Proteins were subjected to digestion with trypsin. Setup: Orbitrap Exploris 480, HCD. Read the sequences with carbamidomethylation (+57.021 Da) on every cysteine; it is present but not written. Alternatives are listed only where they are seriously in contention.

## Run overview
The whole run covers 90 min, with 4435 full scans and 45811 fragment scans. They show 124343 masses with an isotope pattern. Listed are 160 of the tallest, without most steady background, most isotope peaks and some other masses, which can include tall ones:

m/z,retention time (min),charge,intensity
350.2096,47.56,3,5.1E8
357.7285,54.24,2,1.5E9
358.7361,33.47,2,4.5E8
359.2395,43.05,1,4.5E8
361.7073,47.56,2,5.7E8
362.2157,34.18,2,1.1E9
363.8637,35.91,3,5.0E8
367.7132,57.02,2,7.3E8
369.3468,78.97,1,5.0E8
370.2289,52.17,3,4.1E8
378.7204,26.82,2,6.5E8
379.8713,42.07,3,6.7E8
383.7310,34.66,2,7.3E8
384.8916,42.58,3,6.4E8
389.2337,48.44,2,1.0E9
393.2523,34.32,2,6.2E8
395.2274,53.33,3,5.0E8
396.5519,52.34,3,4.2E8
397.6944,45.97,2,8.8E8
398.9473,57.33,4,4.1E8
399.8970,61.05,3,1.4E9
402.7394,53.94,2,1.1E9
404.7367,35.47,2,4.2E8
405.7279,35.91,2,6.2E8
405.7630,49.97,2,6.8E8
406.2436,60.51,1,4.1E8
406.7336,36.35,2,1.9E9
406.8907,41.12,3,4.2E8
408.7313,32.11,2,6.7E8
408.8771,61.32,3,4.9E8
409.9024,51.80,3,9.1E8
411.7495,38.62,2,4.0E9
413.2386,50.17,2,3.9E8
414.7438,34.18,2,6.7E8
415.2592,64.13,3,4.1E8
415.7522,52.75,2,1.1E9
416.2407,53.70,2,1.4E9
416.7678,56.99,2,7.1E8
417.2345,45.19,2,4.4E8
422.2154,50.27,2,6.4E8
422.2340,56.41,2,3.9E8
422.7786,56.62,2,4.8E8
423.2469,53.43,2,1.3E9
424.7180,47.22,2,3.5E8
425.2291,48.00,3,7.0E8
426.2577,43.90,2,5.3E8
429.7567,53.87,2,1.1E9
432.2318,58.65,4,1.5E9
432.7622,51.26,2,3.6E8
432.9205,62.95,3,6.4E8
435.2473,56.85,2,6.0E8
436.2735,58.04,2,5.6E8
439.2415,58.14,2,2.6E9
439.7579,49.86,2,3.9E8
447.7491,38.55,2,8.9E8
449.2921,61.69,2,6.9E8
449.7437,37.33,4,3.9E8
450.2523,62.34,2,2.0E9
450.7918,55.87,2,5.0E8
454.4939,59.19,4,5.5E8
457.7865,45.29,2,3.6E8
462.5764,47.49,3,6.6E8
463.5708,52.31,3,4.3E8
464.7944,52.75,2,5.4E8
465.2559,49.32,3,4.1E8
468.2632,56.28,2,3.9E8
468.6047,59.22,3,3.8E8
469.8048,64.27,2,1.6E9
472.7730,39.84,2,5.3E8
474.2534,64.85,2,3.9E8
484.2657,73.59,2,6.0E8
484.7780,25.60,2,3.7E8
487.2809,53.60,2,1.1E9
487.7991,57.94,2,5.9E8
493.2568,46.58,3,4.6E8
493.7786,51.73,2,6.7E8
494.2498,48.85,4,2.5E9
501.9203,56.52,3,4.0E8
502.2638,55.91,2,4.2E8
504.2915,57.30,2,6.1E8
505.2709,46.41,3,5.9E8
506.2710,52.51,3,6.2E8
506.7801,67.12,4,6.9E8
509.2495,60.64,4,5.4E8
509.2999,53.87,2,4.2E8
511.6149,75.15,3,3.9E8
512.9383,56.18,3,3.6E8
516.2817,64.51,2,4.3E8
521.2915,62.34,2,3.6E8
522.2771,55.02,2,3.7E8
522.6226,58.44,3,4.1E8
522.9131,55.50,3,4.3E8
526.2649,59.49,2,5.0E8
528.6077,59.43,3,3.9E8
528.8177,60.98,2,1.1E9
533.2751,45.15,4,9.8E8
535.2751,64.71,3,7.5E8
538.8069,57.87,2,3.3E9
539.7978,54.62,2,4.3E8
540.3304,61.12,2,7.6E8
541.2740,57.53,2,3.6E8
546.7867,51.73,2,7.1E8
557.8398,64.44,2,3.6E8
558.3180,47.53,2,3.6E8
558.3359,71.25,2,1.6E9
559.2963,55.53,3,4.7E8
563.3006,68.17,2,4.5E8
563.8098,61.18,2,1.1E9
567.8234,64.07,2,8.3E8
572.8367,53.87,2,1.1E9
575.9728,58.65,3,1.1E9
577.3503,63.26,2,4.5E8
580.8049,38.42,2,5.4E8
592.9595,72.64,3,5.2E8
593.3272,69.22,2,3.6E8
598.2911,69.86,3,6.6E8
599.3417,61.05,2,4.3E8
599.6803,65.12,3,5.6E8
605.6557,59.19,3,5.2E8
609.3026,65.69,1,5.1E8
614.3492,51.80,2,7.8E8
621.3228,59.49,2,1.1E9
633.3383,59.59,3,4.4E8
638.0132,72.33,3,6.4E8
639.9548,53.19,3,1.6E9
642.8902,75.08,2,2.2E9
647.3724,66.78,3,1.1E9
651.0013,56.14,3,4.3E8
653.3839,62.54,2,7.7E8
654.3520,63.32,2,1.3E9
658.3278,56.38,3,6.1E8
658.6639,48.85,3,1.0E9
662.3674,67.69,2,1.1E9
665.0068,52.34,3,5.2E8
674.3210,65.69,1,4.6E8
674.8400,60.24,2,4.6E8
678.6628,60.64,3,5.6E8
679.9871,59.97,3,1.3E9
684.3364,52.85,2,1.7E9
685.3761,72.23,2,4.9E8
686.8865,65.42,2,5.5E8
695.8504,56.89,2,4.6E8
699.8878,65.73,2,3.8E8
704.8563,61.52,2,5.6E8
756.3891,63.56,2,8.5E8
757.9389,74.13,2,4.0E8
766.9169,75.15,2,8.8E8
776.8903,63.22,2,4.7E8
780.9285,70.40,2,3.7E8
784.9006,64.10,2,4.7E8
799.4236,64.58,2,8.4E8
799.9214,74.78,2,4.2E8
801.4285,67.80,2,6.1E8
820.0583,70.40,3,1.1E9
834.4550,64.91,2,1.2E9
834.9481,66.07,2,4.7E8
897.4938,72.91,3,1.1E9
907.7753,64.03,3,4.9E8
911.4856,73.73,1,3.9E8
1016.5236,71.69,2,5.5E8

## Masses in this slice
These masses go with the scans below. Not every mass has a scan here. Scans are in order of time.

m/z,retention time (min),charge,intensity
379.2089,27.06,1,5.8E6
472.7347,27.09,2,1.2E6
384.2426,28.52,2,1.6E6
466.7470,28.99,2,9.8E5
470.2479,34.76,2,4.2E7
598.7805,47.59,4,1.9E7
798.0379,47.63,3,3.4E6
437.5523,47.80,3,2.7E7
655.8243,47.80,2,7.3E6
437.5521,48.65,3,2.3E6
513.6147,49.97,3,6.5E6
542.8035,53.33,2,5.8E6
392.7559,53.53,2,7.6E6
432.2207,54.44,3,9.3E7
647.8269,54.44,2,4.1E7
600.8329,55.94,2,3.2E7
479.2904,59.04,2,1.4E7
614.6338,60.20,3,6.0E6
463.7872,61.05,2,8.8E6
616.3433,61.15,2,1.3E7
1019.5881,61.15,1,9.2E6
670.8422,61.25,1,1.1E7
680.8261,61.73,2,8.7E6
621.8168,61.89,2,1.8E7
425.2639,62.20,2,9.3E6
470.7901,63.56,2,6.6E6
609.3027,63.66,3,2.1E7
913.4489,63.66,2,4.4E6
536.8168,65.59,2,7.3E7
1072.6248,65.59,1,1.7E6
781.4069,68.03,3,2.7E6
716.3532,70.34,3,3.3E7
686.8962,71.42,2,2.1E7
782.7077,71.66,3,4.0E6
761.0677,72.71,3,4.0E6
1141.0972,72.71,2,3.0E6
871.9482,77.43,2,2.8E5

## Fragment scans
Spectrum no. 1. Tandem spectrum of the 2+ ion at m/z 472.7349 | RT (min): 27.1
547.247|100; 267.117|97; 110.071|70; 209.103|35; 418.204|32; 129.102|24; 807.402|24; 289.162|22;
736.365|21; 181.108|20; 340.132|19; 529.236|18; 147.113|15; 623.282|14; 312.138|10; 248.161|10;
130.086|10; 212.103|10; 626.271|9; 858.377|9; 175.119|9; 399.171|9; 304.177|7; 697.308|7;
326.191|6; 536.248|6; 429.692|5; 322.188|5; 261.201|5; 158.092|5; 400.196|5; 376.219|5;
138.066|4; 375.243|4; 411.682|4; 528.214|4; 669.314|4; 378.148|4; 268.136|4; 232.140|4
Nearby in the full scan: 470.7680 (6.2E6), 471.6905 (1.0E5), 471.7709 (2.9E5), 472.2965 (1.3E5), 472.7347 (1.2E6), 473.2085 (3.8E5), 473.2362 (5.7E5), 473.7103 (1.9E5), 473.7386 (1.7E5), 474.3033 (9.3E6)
Likeliest peptide: HAISCGATK
Probability: 99%
Annotation:
mz,ion
110.071,immonium H
129.102,y1-H2O
130.086,y1-NH3
147.113,y1
181.108,a2
209.103,b2
248.161,y2
304.177,b3-H2O
322.188,b3
376.219,y4
536.248,y5
623.282,y6
626.271,b6
669.314,a7
697.308,b7
736.365,y7
807.402,y8

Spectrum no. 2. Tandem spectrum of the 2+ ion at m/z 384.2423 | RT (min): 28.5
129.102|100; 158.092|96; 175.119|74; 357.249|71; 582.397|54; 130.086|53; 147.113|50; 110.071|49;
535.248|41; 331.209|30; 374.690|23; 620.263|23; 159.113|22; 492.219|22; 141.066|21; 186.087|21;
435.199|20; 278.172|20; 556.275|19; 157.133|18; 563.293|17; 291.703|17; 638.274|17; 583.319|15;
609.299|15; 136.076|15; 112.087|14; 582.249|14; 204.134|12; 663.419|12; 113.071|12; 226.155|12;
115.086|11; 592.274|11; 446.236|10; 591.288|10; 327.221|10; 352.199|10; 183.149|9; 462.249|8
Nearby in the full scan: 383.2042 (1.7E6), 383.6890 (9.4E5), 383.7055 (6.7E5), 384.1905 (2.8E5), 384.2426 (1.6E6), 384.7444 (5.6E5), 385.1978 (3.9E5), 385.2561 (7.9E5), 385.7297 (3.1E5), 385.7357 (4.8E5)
Likeliest peptide: NAPKPIK
Probability: 95%
Annotation:
mz,ion
129.102,y1-H2O
130.086,y1-NH3
147.113,y1
158.092,a2
186.087,b2
291.703,y5++
327.221,y6++
357.249,y3
582.397,y5

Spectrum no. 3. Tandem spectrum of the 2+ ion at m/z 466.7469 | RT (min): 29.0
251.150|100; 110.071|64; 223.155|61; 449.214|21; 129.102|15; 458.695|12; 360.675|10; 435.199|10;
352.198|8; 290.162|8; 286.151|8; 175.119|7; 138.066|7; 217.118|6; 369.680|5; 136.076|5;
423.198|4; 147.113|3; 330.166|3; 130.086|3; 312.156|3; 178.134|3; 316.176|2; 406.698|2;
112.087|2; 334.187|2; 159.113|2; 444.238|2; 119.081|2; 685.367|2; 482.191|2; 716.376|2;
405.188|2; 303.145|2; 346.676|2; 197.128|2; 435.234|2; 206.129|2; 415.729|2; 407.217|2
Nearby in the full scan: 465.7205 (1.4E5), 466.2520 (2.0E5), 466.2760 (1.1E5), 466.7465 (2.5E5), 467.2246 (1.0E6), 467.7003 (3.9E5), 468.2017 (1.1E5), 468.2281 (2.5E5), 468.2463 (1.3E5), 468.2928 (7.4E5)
Likeliest peptide: unassigned

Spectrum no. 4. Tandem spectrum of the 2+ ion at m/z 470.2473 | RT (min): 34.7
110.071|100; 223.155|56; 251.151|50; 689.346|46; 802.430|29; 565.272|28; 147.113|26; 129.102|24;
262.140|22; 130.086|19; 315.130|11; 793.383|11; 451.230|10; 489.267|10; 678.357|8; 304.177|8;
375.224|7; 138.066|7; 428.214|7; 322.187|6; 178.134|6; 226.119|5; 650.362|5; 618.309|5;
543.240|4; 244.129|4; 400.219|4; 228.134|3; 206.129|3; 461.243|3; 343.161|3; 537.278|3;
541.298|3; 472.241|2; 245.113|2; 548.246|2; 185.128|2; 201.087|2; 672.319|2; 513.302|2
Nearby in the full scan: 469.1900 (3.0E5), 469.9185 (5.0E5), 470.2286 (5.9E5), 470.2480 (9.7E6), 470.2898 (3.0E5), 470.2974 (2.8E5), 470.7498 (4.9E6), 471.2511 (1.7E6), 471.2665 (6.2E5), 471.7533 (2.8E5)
Likeliest peptide: HLAENLDK
Probability: 99%
Annotation:
mz,ion
110.071,immonium H
129.102,y1-H2O
130.086,y1-NH3
147.113,y1
185.128,int. LA
201.087,int. AE
223.155,a2
226.119,b4++
228.134,int. NL
244.129,y2-H2O
245.113,y2-NH3
251.151,b2
262.140,y2
304.177,b3-H2O
315.130,int. AEN
322.187,b3
343.161,int. NLD
375.224,y3
428.214,int. LAEN
451.230,b4
461.243,precursor-H2O++
472.241,y4-NH3
489.267,y4
537.278,a5
548.246,b5-NH3
565.272,b5
618.309,y5
650.362,a6
672.319,y6-NH3
678.357,b6
689.346,y6
793.383,b7
802.430,y7

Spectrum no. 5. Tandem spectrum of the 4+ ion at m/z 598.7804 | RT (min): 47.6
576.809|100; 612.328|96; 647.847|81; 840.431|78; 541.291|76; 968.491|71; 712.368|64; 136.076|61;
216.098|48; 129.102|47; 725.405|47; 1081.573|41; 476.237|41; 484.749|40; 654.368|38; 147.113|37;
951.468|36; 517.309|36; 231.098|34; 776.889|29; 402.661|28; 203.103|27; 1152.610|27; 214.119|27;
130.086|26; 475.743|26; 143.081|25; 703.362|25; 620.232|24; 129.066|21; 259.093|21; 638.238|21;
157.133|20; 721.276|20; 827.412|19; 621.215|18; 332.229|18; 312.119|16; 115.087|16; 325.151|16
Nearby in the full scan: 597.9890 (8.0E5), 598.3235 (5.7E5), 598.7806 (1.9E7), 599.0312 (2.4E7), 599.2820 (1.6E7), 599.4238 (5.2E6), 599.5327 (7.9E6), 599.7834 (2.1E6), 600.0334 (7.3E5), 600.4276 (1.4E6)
Likeliest peptide: TNSDGYTTEEAAALQDAHNAGKK
Probability: 99%
Annotation:
mz,ion
115.087,int. AA-CO
129.066,int. AG
129.102,y1-H2O
130.086,y1-NH3
136.076,immonium Y
143.081,int. AA
147.113,y1
203.103,int. TT
214.119,int. AAA
216.098,b2
231.098,int. TE
259.093,int. EE
332.229,y3
475.743,y9-H2O++
476.237,y9-NH3++
484.749,y9++
517.309,y5
541.291,y10++
576.809,y11++
612.328,y12++
620.232,b6-H2O
621.215,b6-NH3
638.238,b6
647.847,y13++
654.368,y6
703.362,y14-H2O++
712.368,y14++
721.276,b7-H2O
725.405,y7
776.889,y15++
827.412,y16++
840.431,y8
951.468,y9-NH3
968.491,y9
1081.573,y10
1152.610,y11

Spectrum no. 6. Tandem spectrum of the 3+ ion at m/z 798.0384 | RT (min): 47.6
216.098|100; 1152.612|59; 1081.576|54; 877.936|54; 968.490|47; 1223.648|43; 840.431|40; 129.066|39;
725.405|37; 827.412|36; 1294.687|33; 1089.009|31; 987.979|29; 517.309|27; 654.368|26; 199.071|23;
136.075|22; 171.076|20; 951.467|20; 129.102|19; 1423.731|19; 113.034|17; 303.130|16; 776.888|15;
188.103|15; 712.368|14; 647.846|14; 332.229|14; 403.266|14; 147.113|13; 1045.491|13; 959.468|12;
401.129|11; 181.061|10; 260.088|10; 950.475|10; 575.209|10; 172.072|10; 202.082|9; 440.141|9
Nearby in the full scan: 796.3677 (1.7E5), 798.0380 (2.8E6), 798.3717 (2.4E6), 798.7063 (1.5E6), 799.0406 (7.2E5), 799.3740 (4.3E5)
Same neutral mass as scan 5, at another charge and at about the same time. The peaks in common include that scan's y8, y9, y10, y11, y13++, y14++, y15++ and y16++.
Likeliest peptide: TNSDGYTTEEAAALQDAHNAGKK
Probability: 99%
Annotation:
mz,ion
129.066,int. AG
129.102,y1-H2O
136.075,immonium Y
147.113,y1
188.103,a2
199.071,b2-NH3
202.082,int. NS
216.098,b2
260.088,int. SDG
303.130,b3
332.229,y3
401.129,b4-NH3
403.266,y4
517.309,y5
647.846,y13++
654.368,y6
712.368,y14++
725.405,y7
776.888,y15++
827.412,y16++
840.431,y8
877.936,y17++
950.475,y9-H2O
951.467,y9-NH3
959.468,y18++
968.490,y9
987.979,y19++
1045.491,y20++
1081.576,y10
1089.009,y21++
1152.612,y11
1223.648,y12
1294.687,y13
1423.731,y14

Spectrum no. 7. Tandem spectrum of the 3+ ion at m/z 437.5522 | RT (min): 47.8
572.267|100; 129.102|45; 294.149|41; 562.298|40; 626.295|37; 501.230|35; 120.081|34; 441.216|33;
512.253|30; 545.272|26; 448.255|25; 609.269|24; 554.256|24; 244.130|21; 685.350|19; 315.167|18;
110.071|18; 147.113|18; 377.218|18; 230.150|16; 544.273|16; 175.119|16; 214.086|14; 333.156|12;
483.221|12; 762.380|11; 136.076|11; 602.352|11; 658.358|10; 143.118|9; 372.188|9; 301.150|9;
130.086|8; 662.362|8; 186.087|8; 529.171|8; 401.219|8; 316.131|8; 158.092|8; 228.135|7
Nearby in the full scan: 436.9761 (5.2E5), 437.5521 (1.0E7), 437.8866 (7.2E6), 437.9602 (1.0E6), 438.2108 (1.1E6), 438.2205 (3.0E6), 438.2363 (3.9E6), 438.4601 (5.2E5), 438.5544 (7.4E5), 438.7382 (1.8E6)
Likeliest peptide: KDAEGALNAFM[Oxidation]K
Probability: 98%
Annotation:
mz,ion
120.081,immonium F
129.102,y1-H2O
130.086,y1-NH3
147.113,y1
158.092,int. NA-CO
186.087,int. NA
228.135,int. LN
230.150,y2-CH4SO
244.130,b2
294.149,y2
315.167,b3
333.156,int. NAF
377.218,y3-CH4SO
441.216,y3
448.255,y4-CH4SO
483.221,b5-H2O
501.230,b5
512.253,y4
544.273,a6
554.256,b6-H2O
562.298,y5-CH4SO
572.267,b6
609.269,y5-NH3
626.295,y5
685.350,b7

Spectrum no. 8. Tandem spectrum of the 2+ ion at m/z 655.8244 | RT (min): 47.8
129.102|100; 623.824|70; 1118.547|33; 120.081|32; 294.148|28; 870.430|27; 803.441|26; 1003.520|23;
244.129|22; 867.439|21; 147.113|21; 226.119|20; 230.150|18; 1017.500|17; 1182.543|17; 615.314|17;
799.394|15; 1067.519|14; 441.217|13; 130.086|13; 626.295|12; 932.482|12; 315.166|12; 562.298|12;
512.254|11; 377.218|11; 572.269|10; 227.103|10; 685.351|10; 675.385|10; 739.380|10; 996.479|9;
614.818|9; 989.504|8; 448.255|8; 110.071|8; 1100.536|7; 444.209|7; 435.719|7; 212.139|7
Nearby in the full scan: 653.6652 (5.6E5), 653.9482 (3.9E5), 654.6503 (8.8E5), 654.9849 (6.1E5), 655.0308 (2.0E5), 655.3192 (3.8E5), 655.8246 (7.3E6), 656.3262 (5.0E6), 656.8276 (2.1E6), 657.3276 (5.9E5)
Same neutral mass as scan 7, at another charge and at about the same time. Recurring here: that scan's b3, b6, b7, y1, y2, y3, y4 and y5.
Likeliest peptide: KDAEGALNAFM[Oxidation]K
Probability: 99%
Annotation:
mz,ion
120.081,immonium F
129.102,y1-H2O
130.086,y1-NH3
147.113,y1
226.119,b2-H2O
227.103,b2-NH3
230.150,y2-CH4SO
244.129,b2
294.148,y2
315.166,b3
377.218,y3-CH4SO
435.719,b9++
441.217,y3
444.209,b4
448.255,y4-CH4SO
512.254,y4
562.298,y5-CH4SO
572.269,b6
623.824,precursor-CH4SO++
626.295,y5
675.385,y6-CH4SO
685.351,b7
739.380,y6
799.394,b8
803.441,y8-CH4SO
867.439,y8
870.430,b9
932.482,y9-CH4SO
989.504,a10
996.479,y9
1003.520,y10-CH4SO
1017.500,b10
1067.519,y10
1100.536,b11-CH4SO
1118.547,y11-CH4SO
1182.543,y11

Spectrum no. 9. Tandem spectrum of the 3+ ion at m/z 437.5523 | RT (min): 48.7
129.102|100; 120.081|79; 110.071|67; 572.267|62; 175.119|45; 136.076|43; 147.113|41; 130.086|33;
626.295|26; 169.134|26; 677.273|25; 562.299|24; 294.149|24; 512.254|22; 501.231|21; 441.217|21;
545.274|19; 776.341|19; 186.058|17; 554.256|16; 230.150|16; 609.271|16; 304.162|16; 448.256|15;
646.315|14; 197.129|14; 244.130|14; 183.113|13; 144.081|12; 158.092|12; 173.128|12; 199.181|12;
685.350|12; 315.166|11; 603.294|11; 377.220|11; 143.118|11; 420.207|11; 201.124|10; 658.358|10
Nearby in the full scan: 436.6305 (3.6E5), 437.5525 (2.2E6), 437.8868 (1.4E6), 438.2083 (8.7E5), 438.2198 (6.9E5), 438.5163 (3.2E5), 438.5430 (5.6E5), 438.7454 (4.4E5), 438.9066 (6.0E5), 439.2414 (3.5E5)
The same precursor as scan 7. The peaks in common include scan 7's b5, b6, b7, y1, y2, y3, y4 and y5.
Likeliest peptide: KDAEGALNAFM[Oxidation]K
Probability: 99%
Annotation:
mz,ion
120.081,immonium F
129.102,y1-H2O
130.086,y1-NH3
147.113,y1
230.150,y2-CH4SO
244.130,b2
294.149,y2
315.166,b3
377.220,y3-CH4SO
441.217,y3
448.256,y4-CH4SO
501.231,b5
512.254,y4
554.256,b6-H2O
562.299,y5-CH4SO
572.267,b6
609.271,y5-NH3
626.295,y5
685.350,b7

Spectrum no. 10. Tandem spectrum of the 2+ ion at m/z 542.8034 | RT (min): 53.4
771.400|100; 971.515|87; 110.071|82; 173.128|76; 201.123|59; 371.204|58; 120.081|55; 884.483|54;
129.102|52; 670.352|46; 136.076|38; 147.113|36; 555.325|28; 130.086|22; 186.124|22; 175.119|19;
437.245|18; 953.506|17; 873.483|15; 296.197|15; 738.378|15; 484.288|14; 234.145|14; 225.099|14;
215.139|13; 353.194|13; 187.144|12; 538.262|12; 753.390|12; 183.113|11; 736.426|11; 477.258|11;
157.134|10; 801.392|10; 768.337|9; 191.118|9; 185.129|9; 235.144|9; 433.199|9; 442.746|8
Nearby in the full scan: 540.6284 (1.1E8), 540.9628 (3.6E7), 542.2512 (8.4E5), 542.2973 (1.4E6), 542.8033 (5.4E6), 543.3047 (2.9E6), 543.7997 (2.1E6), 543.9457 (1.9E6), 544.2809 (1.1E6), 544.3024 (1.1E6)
Likeliest peptide: ISLTDAIHSK
Probability: 99%
Annotation:
mz,ion
110.071,immonium H
129.102,y1-H2O
130.086,y1-NH3
147.113,y1
157.134,int. AI-CO
173.128,a2
183.113,b2-H2O
185.129,int. AI
187.144,int. LT-CO
201.123,b2
215.139,int. LT
225.099,int. HS
234.145,y2
296.197,b3-H2O
353.194,y3-H2O
371.204,y3
442.746,y8++
477.258,y9-H2O++
484.288,y4
555.325,y5
670.352,y6
753.390,y7-H2O
771.400,y7
884.483,y8
953.506,y9-H2O
971.515,y9

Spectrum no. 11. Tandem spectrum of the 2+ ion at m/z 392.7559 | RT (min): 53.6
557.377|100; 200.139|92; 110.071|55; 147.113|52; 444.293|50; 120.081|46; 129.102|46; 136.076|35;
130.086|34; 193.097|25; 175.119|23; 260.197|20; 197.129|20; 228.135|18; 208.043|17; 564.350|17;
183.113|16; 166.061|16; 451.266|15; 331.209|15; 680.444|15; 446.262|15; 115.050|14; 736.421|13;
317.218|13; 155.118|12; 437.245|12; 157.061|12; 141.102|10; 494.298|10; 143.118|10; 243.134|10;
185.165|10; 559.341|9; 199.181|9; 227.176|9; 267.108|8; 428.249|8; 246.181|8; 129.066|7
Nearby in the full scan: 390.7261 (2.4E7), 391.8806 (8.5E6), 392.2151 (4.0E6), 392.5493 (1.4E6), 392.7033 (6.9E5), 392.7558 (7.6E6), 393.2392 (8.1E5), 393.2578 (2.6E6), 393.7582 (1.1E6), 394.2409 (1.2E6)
Likeliest peptide: NIILVGR
Probability: 60%
Annotation:
mz,ion
175.119,y1
200.139,a2
228.135,b2
331.209,y3
444.293,y4
557.377,y5

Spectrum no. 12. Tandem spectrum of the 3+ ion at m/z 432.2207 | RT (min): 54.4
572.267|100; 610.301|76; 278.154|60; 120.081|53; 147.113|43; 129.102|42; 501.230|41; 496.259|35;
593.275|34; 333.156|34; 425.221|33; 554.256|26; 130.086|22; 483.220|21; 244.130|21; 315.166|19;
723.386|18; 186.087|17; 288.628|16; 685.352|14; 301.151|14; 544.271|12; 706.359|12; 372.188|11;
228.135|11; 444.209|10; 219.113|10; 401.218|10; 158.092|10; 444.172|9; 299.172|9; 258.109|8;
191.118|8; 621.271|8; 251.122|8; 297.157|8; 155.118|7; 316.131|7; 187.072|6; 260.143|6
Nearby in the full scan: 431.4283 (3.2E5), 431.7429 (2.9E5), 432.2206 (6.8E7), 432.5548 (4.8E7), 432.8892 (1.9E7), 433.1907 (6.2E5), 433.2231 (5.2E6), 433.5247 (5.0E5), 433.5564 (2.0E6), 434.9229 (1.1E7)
Against scan 8, the neutral mass is about 15.99 Da lighter. Shared peaks include scan 8's b2, b3, b4, b6, b7 and y1. Moved by the same mass: that scan's y2 to 278.154, y3 to 425.221, y4 to 496.259, y5 to 610.301, y6 to 723.386.
Likeliest peptide: KDAEGALNAFMK
Probability: 99%
Annotation:
mz,ion
120.081,immonium F
129.102,y1-H2O
130.086,y1-NH3
147.113,y1
158.092,int. NA-CO
186.087,int. NA
187.072,int. DA
191.118,int. AF-CO
219.113,int. AF
228.135,int. LN
244.130,b2
251.122,b5++
258.109,int. AEG
260.143,y2-H2O
278.154,y2
297.157,b3-H2O
299.172,int. ALN
315.166,b3
333.156,int. NAF
425.221,y3
444.209,b4
483.220,b5-H2O
496.259,y4
501.230,b5
544.271,a6
554.256,b6-H2O
572.267,b6
593.275,y5-NH3
610.301,y5
685.352,b7
706.359,y6-NH3
723.386,y6

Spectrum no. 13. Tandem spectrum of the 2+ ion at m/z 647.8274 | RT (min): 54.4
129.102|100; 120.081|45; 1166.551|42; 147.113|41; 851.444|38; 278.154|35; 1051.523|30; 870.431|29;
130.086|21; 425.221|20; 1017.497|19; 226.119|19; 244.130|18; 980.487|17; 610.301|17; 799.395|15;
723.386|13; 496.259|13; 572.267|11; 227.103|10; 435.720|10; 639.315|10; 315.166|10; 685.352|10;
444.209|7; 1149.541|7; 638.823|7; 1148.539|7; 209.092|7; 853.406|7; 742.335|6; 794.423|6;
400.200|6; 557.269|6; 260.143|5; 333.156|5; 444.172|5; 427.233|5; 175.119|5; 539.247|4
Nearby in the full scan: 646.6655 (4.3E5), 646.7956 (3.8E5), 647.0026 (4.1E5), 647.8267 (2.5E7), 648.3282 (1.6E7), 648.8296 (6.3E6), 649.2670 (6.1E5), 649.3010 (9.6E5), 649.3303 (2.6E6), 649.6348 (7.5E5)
Same neutral mass as scan 12, at another charge and at about the same time. Shared peaks include scan 12's b6, b7, y1, y2, y3, y4, y5 and y6.
Likeliest peptide: KDAEGALNAFMK
Probability: 99%
Annotation:
mz,ion
120.081,immonium F
129.102,y1-H2O
130.086,y1-NH3
147.113,y1
226.119,b2-H2O
227.103,b2-NH3
244.130,b2
260.143,y2-H2O
278.154,y2
315.166,b3
333.156,int. NAF
400.200,b8++
425.221,y3
435.720,b9++
444.209,b4
496.259,y4
572.267,b6
610.301,y5
638.823,precursor-H2O++
639.315,precursor-NH3++
685.352,b7
723.386,y6
794.423,y7
799.395,b8
851.444,y8
853.406,b9-NH3
870.431,b9
980.487,y9
1017.497,b10
1051.523,y10
1148.539,b11
1149.541,b11 isotope
1166.551,y11

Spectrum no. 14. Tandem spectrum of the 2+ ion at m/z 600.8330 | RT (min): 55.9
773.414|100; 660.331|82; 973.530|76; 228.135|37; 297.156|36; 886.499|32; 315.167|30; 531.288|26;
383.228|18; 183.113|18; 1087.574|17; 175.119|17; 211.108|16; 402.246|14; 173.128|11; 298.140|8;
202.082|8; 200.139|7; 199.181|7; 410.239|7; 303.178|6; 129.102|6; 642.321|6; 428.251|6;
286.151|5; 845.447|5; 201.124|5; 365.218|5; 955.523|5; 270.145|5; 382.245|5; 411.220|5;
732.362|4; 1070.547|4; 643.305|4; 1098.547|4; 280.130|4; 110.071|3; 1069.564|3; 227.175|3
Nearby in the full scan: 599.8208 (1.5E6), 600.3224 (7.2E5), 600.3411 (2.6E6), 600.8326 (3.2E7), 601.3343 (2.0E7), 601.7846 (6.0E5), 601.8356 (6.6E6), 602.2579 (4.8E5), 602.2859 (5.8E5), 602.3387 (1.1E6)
Likeliest peptide: LNSLIEEVQR
Probability: 99%
Annotation:
mz,ion
173.128,int. SL-CO
175.119,y1
183.113,int. SL-H2O
199.181,int. LI-CO
200.139,a2
201.124,int. SL
202.082,int. NS
211.108,b2-NH3
227.175,int. LI
228.135,b2
286.151,y2-NH3
297.156,b3-H2O
298.140,b3-NH3
303.178,y2
315.167,b3
402.246,y3
410.239,b4-H2O
411.220,b4-NH3
428.251,b4
531.288,y4
642.321,y5-H2O
643.305,y5-NH3
660.331,y5
773.414,y6
886.499,y7
955.523,y8-H2O
973.530,y8
1069.564,y9-H2O
1070.547,y9-NH3
1087.574,y9

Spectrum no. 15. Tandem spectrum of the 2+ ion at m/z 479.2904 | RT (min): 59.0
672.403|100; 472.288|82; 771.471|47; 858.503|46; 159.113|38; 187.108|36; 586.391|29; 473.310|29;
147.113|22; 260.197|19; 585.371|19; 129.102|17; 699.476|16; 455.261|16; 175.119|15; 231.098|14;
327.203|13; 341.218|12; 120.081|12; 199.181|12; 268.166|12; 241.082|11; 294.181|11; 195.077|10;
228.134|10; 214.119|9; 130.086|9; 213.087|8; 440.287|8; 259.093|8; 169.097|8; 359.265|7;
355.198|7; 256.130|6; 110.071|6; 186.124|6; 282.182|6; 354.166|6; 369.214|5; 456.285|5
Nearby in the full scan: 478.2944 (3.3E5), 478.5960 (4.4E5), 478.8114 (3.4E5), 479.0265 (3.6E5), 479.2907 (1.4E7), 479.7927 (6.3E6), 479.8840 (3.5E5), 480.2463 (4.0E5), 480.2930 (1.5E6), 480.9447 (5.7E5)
Likeliest peptide: VSVSLPSLR
Probability: 99%
Annotation:
mz,ion
159.113,a2
169.097,b2-H2O
175.119,y1
187.108,b2
228.134,y4-NH3++
268.166,b3-H2O
355.198,b4-H2O
455.261,y4-NH3
472.288,y4
585.371,y5
672.403,y6
771.471,y7
858.503,y8

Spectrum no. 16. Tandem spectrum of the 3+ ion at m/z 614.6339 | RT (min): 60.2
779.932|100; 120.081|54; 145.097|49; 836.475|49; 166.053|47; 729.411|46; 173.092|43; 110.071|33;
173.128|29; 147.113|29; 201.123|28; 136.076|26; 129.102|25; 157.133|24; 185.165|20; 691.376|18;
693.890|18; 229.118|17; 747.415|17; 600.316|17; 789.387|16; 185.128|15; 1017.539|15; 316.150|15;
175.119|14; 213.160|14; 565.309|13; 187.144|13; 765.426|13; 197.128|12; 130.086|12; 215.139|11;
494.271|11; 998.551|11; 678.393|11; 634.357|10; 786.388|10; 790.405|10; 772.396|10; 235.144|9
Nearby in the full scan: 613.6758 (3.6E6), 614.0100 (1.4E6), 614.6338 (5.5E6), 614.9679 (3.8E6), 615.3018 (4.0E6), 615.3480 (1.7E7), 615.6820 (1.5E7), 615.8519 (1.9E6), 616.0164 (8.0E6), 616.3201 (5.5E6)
Likeliest peptide: ALATHALSIFGDHQDVM[Oxidation]
Probability: 90%
Annotation:
mz,ion
110.071,immonium H
120.081,immonium F
157.133,a2
166.053,y1
185.128,b2
201.123,y2-CH4SO
316.150,y3-CH4SO
494.271,b5
565.309,b6
678.393,b7
747.415,b8-H2O
765.426,b8
789.387,b15++

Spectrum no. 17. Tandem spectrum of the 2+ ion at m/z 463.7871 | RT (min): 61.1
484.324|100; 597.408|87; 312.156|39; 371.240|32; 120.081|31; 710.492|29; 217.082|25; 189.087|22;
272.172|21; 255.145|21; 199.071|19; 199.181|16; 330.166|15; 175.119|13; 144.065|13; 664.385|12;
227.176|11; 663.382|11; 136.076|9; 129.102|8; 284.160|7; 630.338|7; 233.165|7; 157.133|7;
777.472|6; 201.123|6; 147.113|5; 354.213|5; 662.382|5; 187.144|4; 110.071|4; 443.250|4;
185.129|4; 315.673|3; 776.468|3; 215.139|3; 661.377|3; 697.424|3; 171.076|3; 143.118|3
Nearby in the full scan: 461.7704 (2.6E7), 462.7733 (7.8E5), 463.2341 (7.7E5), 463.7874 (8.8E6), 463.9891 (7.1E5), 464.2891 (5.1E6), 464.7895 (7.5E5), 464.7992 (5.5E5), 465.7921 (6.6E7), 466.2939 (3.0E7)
Likeliest peptide: DTLLIVPR
Probability: 95%
Annotation:
mz,ion
175.119,y1
187.144,int. TL-CO
189.087,a2
199.071,b2-H2O
199.181,int. LL-CO
215.139,int. TL
217.082,b2
227.176,int. LL
255.145,y2-NH3
272.172,y2
312.156,b3-H2O
330.166,b3
354.213,y3-NH3
371.240,y3
443.250,b4
484.324,y4
597.408,y5
710.492,y6

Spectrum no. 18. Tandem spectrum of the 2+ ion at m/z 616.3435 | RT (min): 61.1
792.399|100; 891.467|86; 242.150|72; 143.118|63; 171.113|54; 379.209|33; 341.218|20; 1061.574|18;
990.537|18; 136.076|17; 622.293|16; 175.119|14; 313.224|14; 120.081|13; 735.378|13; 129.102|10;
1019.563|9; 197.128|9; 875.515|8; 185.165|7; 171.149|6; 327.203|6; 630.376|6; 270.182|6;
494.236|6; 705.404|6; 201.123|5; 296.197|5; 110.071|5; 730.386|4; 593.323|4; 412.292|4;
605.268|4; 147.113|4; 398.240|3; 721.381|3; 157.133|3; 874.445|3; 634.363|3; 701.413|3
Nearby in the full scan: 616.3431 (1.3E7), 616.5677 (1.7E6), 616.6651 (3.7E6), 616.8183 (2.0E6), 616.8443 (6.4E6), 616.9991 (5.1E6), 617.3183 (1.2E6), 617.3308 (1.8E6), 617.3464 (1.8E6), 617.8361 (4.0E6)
Likeliest peptide: GIAVVGIQDGFR
Probability: 99%
Annotation:
mz,ion
120.081,immonium F
143.118,a2
171.113,b2
175.119,y1
242.150,b3
270.182,int. AVV
313.224,a4
327.203,int. AVVG
341.218,b4
379.209,y3
398.240,int. VGIQ
494.236,y4
605.268,y5-NH3
622.293,y5
735.378,y6
792.399,y7
874.445,y8-NH3
891.467,y8
990.537,y9
1061.574,y10

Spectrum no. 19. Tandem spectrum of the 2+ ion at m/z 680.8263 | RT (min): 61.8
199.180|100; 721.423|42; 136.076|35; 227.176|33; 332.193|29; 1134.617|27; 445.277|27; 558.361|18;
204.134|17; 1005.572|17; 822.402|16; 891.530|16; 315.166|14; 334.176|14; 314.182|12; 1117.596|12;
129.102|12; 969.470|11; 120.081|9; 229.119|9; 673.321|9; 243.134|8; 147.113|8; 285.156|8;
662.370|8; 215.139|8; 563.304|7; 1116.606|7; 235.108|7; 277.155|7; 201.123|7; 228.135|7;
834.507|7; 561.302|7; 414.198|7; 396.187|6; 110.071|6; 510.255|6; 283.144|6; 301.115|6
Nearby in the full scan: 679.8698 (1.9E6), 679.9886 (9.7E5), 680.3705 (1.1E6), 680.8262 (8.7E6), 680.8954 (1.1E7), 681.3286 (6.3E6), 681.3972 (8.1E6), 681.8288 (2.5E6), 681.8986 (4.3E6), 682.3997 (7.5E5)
Likeliest peptide: IDYFCVSESLK
Probability: 99%
Annotation:
mz,ion
120.081,immonium F
129.102,y1-H2O
136.076,immonium Y
147.113,y1
201.123,a2
229.119,b2
563.304,y5
662.370,y6
822.402,y7
969.470,y8
Likely also present: LIENGIYLIQGK (2+), giving y2 204.134, b2 227.176, y3 332.193, y4 445.277, y5 558.361, y6 721.423, y7 834.507, y8 891.530, y9 1005.572, y10 1134.617

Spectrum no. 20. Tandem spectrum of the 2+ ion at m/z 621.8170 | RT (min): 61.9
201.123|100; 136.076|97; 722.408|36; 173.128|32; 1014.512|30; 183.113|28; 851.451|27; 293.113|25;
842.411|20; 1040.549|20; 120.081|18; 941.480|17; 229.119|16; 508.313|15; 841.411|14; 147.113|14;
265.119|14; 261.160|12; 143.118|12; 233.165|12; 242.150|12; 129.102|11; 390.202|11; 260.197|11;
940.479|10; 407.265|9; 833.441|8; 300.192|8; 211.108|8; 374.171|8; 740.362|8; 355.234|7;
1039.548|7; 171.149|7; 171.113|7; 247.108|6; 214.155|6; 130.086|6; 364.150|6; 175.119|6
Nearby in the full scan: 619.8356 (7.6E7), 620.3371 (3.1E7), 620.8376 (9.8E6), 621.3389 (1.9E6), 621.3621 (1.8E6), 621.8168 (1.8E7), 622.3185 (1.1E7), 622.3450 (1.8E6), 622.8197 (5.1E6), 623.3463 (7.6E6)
Likeliest peptide: EVYEVDTFLK
Probability: 99%
Annotation:
mz,ion
120.081,immonium F
129.102,y1-H2O
130.086,y1-NH3
136.076,immonium Y
147.113,y1
201.123,a2
211.108,b2-H2O
229.119,b2
233.165,int. FL-CO
260.197,y2
261.160,int. FL
265.119,int. YE-CO
293.113,int. YE
364.150,int. DTF
374.171,b3-H2O
407.265,y3
508.313,y4
722.408,y6
833.441,y7-H2O
851.451,y7
1014.512,y8

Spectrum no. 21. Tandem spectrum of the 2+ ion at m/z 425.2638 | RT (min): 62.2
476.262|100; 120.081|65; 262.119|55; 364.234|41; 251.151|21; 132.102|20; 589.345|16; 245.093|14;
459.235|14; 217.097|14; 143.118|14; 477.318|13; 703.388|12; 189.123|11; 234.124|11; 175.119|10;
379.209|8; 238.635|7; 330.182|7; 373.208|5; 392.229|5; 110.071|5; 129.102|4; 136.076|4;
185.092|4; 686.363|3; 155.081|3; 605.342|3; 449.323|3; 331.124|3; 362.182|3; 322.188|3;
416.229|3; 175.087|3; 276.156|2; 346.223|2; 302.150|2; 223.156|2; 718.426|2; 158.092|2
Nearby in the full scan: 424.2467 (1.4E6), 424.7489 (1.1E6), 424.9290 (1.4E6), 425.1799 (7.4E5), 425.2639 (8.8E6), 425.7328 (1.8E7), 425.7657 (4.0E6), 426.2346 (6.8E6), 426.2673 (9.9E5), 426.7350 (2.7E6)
Likeliest peptide: LHLIPSGI
Probability: 99%
Annotation:
mz,ion
110.071,immonium H
132.102,y1
189.123,y2
223.156,a2
251.151,b2
276.156,y3
346.223,b3-H2O
364.234,b3
373.208,y4
449.323,a4
477.318,b4
718.426,b7

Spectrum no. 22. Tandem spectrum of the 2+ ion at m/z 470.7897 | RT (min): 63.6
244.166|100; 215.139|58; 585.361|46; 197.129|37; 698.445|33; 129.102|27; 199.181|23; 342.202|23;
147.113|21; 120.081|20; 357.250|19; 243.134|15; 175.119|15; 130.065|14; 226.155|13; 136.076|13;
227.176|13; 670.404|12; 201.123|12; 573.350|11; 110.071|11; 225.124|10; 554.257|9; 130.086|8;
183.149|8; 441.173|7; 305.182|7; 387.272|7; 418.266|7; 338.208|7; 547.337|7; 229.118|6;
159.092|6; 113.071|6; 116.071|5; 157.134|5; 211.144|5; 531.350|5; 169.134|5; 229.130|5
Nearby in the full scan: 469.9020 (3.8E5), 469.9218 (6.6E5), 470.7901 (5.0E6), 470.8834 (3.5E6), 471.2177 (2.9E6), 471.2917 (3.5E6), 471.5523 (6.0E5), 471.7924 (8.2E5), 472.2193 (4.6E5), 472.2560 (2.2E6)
Likeliest peptide: ELLIDLPK
Probability: 90%
Annotation:
mz,ion
129.102,y1-H2O
130.086,y1-NH3
147.113,y1
183.149,int. LP-CO
199.181,int. LL-CO
201.123,int. ID-CO
211.144,int. LP
215.139,a2
225.124,b2-H2O
226.155,y2-H2O
227.176,int. LL
229.118,int. ID
243.134,b2
244.166,y2
338.208,b3-H2O
342.202,int. LID
357.250,y3
585.361,y5
698.445,y6
Likely also present: TDSHIPILILSAK (3+), giving y3 305.182, y4 418.266, b4 441.173, y5 531.350, b5 554.257

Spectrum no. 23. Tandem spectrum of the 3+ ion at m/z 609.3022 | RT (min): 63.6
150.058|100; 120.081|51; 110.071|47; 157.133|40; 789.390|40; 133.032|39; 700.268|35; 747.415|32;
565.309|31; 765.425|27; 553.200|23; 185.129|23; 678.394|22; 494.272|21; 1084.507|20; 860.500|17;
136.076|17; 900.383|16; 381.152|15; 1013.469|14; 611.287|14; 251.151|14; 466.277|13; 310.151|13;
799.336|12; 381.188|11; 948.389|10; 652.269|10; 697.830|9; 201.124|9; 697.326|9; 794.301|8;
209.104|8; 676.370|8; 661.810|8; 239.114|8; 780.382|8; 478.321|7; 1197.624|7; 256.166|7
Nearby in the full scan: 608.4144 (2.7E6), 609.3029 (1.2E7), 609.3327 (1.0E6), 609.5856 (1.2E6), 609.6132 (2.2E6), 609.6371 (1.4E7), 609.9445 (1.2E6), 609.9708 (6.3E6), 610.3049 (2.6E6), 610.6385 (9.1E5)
Against scan 16, the neutral mass is about 16.00 Da lighter. Shared peaks include that scan's b2, b5, b6, b7, b8 and b15++. Moved by the same mass: scan 16's y1 to 150.058.
Likeliest peptide: ALATHALSIFGDHQDVM
Probability: 99%
Annotation:
mz,ion
110.071,immonium H
120.081,immonium F
150.058,y1
157.133,a2
185.129,b2
201.124,int. LS
209.104,int. HA
239.114,int. TH
256.166,b3
310.151,int. ATH
381.152,int. DHQ
381.188,int. ATHA
466.277,a5
494.272,b5
565.309,b6
678.394,b7
747.415,b8-H2O
765.425,b8
780.382,b15-H2O++
789.390,b15++
860.500,b9-H2O
948.389,y8
1197.624,b12

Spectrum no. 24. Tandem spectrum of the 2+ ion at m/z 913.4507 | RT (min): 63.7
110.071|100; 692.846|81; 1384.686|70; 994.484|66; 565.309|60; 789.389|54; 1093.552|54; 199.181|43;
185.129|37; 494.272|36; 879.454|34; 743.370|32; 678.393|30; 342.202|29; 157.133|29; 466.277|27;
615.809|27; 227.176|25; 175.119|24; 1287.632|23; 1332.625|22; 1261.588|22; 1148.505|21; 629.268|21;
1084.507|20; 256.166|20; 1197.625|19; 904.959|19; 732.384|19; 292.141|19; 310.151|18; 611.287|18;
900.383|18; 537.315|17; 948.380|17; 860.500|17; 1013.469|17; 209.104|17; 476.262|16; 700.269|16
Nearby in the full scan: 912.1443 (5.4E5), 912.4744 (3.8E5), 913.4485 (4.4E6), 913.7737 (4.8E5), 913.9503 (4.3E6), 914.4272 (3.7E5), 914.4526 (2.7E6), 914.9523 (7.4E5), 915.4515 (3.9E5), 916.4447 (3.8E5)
The same neutral mass as scan 23, at another charge and at about the same time. The peaks in common include that scan's b2, b3, b5, b6, b7, b12, b15++ and y8.
Likeliest peptide: ALATHALSIFGDHQDVM
Probability: 99%
Annotation:
mz,ion
110.071,immonium H
157.133,a2
185.129,b2
209.104,int. HA
256.166,b3
292.141,int. ATH-H2O
310.151,int. ATH
466.277,a5
476.262,b5-H2O
494.272,b5
537.315,a6
565.309,b6
629.268,y5
678.393,b7
789.389,b15++
860.500,b9-H2O
948.380,y8
1148.505,y10
1197.625,b12
1261.588,y11
1332.625,y12

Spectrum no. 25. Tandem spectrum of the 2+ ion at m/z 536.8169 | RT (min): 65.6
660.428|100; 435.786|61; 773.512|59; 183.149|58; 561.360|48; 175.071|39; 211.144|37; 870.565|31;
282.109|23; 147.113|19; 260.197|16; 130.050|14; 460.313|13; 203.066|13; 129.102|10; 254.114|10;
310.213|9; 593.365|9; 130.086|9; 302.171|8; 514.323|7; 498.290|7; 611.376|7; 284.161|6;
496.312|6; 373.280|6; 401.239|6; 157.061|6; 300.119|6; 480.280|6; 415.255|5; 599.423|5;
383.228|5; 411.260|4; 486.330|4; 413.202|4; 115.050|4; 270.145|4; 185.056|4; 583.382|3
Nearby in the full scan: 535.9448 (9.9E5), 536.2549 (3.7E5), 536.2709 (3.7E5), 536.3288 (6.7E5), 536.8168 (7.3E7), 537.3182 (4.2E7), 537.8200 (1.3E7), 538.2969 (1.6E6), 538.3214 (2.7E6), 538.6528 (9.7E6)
Likeliest peptide: DSPLVTSLLK
Probability: 99%
Annotation:
mz,ion
129.102,y1-H2O
130.086,y1-NH3
147.113,y1
175.071,a2
183.149,int. PL-CO
185.056,b2-H2O
203.066,b2
211.144,int. PL
260.197,y2
282.109,b3-H2O
284.161,int. TSL-H2O
300.119,b3
302.171,int. TSL
310.213,int. PLV
373.280,y3
401.239,int. LVTS
411.260,int. PLVT
413.202,b4
415.255,int. TSLL
435.786,y8++
460.313,y4
498.290,int. PLVTS
561.360,y5
611.376,int. PLVTSL
660.428,y6
773.512,y7
870.565,y8

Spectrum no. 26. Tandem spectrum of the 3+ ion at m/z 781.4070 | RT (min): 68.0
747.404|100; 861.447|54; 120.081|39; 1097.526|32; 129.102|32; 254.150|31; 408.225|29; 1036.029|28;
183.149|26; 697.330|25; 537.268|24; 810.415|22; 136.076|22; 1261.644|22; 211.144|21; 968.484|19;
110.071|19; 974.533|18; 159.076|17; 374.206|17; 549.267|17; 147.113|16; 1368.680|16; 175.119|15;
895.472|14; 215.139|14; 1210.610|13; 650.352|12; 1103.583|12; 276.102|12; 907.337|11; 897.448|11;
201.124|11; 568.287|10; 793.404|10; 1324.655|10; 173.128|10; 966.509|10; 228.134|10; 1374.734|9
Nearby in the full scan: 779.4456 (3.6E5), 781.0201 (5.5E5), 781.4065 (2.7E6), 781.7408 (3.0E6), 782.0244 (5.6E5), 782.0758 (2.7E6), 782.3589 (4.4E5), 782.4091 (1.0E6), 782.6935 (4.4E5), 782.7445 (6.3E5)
Likeliest peptide: ASLPLYGHEISAEINPLEGGFK
Probability: 99%
Annotation:
mz,ion
110.071,immonium H
120.081,immonium F
129.102,y1-H2O
136.076,immonium Y
147.113,y1
159.076,b2
173.128,int. SL-CO
183.149,int. LP-CO
201.124,int. SL
211.144,int. LP
228.134,int. IN
254.150,b3-H2O
374.206,y7++
408.225,y4
537.268,y5
568.287,int. PLYGH
650.352,y6
697.330,int. PLYGHE
747.404,y7
861.447,y8
968.484,b9
974.533,y9
1036.029,y19++
1103.583,y10
1261.644,y12
1368.680,b13
1374.734,y13

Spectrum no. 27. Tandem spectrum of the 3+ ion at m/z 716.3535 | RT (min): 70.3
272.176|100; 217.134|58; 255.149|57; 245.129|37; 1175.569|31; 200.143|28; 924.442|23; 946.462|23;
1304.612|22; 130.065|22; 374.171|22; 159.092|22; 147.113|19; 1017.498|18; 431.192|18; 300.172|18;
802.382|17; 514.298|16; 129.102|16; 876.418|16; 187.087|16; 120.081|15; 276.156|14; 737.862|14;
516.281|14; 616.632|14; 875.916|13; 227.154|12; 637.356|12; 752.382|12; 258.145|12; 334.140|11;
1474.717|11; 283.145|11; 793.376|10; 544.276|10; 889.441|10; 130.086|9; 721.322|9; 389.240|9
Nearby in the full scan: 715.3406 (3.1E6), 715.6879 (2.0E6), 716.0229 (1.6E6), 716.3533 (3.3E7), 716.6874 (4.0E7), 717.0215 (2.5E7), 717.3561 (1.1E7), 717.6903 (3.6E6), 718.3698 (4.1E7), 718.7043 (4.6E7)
Likeliest peptide: WLPFEGLEGTAGHDFTLEK
Probability: 99%
Annotation:
mz,ion
120.081,immonium F
129.102,y1-H2O
130.086,y1-NH3
147.113,y1
159.092,immonium W
217.134,int. PF-CO
245.129,int. PF
258.145,y2-H2O
272.176,a2
276.156,y2
300.172,b2
334.140,int. FEG
374.171,int. PFE
389.240,y3
431.192,int. PFEG
544.276,int. PFEGL
616.632,y17+++
637.356,y5
737.862,y14++
752.382,y6
793.376,y15-H2O++
802.382,y15++
875.916,y16++
876.418,y16++ isotope
889.441,y7
924.442,y17++
946.462,y8
1017.498,y9
1175.569,y11
1304.612,y12
1474.717,y14

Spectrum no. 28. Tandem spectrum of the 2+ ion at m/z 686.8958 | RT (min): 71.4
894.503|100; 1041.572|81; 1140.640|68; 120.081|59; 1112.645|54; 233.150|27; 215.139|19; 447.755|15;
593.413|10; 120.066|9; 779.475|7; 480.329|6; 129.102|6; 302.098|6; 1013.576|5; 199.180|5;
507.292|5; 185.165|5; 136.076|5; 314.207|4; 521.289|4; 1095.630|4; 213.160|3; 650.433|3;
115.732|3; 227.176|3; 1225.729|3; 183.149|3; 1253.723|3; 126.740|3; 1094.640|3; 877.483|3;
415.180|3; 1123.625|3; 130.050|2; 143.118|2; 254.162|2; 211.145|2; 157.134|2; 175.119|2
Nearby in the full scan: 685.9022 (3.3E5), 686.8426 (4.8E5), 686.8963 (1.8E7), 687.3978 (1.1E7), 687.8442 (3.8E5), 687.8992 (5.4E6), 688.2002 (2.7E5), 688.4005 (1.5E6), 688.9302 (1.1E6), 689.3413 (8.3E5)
Likeliest peptide: RPLLLGEDFVLT
Probability: 99%
Annotation:
mz,ion
120.066,y1
120.081,immonium F
183.149,int. PL-CO
185.165,int. VL-CO
199.180,int. LL-CO
211.145,int. PL
213.160,int. VL
215.139,y2-H2O
227.176,int. LL
233.150,y2
254.162,b2
302.098,int. GED
314.207,y3-H2O
415.180,int. LGED
447.755,b8++
480.329,b4
521.289,b9++
593.413,b5
650.433,b6
779.475,b7
877.483,b8-NH3
894.503,b8
1013.576,a9
1041.572,b9
1112.645,a10
1140.640,b10
1225.729,a11
1253.723,b11

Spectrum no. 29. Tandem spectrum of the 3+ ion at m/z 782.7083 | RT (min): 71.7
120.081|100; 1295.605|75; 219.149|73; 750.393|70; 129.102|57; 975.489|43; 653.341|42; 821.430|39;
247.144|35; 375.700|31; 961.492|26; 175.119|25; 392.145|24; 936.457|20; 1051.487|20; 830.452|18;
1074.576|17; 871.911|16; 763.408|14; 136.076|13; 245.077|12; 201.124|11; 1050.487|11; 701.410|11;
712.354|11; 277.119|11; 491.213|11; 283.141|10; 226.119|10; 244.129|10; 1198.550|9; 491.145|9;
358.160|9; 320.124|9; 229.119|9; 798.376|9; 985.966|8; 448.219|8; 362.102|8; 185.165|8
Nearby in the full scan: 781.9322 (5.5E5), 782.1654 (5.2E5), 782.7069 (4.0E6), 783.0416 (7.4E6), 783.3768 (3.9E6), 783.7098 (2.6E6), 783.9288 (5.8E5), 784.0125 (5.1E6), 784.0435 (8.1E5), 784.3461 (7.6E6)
Likeliest peptide: VFEDLFGDKPFDDAPPFAYR
Probability: 99%
Annotation:
mz,ion
120.081,immonium F
136.076,immonium Y
175.119,y1
201.124,int. DL-CO
219.149,a2
229.119,int. DL
244.129,int. DK
245.077,int. ED
247.144,b2
277.119,int. FE
320.124,int. FGD
358.160,int. EDL
375.700,y6++
392.145,int. FED
448.219,int. FGDK
491.213,b4
653.341,y5
712.354,y12++
750.393,y6
798.376,y14++
821.430,y7
871.911,y15++
936.457,y8
985.966,y17++
1050.487,y18++
1051.487,y9
1198.550,y10
1295.605,y11

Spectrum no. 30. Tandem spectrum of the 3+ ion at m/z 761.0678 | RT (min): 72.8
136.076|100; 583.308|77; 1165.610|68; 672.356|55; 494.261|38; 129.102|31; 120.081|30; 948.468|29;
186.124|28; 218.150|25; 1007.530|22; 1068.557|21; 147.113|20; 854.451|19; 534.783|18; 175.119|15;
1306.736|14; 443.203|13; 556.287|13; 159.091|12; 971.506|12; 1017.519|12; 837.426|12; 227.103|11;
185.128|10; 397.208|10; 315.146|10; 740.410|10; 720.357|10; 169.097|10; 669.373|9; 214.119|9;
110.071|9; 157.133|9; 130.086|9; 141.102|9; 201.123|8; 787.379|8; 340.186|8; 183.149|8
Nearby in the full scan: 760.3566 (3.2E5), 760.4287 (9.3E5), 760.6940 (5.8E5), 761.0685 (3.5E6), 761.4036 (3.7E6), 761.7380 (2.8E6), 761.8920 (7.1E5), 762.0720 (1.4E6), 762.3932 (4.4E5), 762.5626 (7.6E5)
Likeliest peptide: WQQILANYVPPALDPEIDAK
Probability: 99%
Annotation:
mz,ion
129.102,y1-H2O
130.086,y1-NH3
136.076,immonium Y
141.102,int. PA-CO
147.113,y1
157.133,int. LA-CO
159.091,immonium W
169.097,int. PA
185.128,int. LA
201.123,y2-NH3
218.150,y2
227.103,int. PE
315.146,b2
340.186,int. PEI
397.208,int. PALD
443.203,b3
494.261,int. PPALD
534.783,y10++
556.287,b4
583.308,y11++
669.373,b5
672.356,y6
740.410,b6
787.379,y7
837.426,b7-NH3
854.451,b7
971.506,y9
1017.519,b8
1068.557,y10
1165.610,y11

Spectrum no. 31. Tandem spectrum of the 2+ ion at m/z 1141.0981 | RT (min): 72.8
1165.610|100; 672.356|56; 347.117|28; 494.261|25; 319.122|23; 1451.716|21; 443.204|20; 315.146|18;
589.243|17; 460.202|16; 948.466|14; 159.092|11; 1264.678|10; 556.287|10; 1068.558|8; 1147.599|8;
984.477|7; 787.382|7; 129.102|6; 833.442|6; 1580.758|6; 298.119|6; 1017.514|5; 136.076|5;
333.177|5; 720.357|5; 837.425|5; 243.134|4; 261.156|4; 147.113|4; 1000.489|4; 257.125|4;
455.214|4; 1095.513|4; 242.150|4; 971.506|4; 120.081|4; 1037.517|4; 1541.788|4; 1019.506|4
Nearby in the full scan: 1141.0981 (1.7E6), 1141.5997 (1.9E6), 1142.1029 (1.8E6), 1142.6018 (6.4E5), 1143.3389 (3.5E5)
The same neutral mass as scan 30, at another charge and at about the same time. The peaks in common include that scan's b4, b8, y1, y6, y7, y9, y10 and y11.
Likeliest peptide: WQQILANYVPPALDPEIDAK
Probability: 99%
Annotation:
mz,ion
129.102,y1-H2O
136.076,immonium Y
147.113,y1
159.092,immonium W
242.150,int. QI
243.134,int. EI
257.125,int. QQ
298.119,b2-NH3
315.146,b2
333.177,y3
443.204,b3
455.214,int. LDPE
494.261,int. PPALD
556.287,b4
672.356,y6
787.382,y7
837.425,b7-NH3
971.506,y9
1000.489,b8-NH3
1017.514,b8
1068.558,y10
1147.599,y11-H2O
1165.610,y11
1264.678,y12
1541.788,y14

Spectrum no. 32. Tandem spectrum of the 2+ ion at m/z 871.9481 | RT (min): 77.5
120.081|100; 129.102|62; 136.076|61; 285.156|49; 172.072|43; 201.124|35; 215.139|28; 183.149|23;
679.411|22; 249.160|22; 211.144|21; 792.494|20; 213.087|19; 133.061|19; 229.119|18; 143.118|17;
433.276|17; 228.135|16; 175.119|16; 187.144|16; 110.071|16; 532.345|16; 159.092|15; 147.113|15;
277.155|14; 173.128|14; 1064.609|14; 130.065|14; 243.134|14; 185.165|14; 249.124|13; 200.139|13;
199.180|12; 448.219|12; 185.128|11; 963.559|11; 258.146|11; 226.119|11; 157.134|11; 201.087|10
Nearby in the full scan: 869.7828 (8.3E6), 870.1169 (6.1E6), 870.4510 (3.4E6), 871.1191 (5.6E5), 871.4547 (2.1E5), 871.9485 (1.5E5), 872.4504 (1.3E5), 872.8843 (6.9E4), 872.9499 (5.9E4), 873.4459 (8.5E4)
Likeliest peptide: unidentified

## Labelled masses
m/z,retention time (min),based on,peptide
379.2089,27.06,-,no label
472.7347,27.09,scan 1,HAISCGATK
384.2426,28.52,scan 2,NAPKPIK
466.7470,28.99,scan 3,no label
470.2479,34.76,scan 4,HLAENLDK
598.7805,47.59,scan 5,TNSDGYTTEEAAALQDAHNAGKK
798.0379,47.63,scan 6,TNSDGYTTEEAAALQDAHNAGKK
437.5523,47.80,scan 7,KDAEGALNAFM[Oxidation]K
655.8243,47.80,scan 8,KDAEGALNAFM[Oxidation]K
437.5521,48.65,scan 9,KDAEGALNAFM[Oxidation]K
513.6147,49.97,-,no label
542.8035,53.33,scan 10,ISLTDAIHSK
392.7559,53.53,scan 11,NIILVGR (uncertain)
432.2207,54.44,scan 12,KDAEGALNAFMK
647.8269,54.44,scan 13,KDAEGALNAFMK
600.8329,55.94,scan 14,LNSLIEEVQR
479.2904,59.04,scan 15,VSVSLPSLR
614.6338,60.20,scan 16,ALATHALSIFGDHQDVM[Oxidation]
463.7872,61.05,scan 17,DTLLIVPR
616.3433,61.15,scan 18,GIAVVGIQDGFR
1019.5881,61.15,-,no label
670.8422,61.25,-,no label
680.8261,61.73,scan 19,IDYFCVSESLK
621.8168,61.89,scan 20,EVYEVDTFLK
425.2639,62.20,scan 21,LHLIPSGI
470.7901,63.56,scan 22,ELLIDLPK
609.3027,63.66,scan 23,ALATHALSIFGDHQDVM
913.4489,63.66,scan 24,ALATHALSIFGDHQDVM
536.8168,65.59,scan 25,DSPLVTSLLK
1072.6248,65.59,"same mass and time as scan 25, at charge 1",DSPLVTSLLK
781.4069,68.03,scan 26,ASLPLYGHEISAEINPLEGGFK
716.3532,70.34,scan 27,WLPFEGLEGTAGHDFTLEK
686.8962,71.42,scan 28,RPLLLGEDFVLT
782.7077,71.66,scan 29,VFEDLFGDKPFDDAPPFAYR
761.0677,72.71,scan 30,WQQILANYVPPALDPEIDAK
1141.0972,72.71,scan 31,WQQILANYVPPALDPEIDAK
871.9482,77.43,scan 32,no label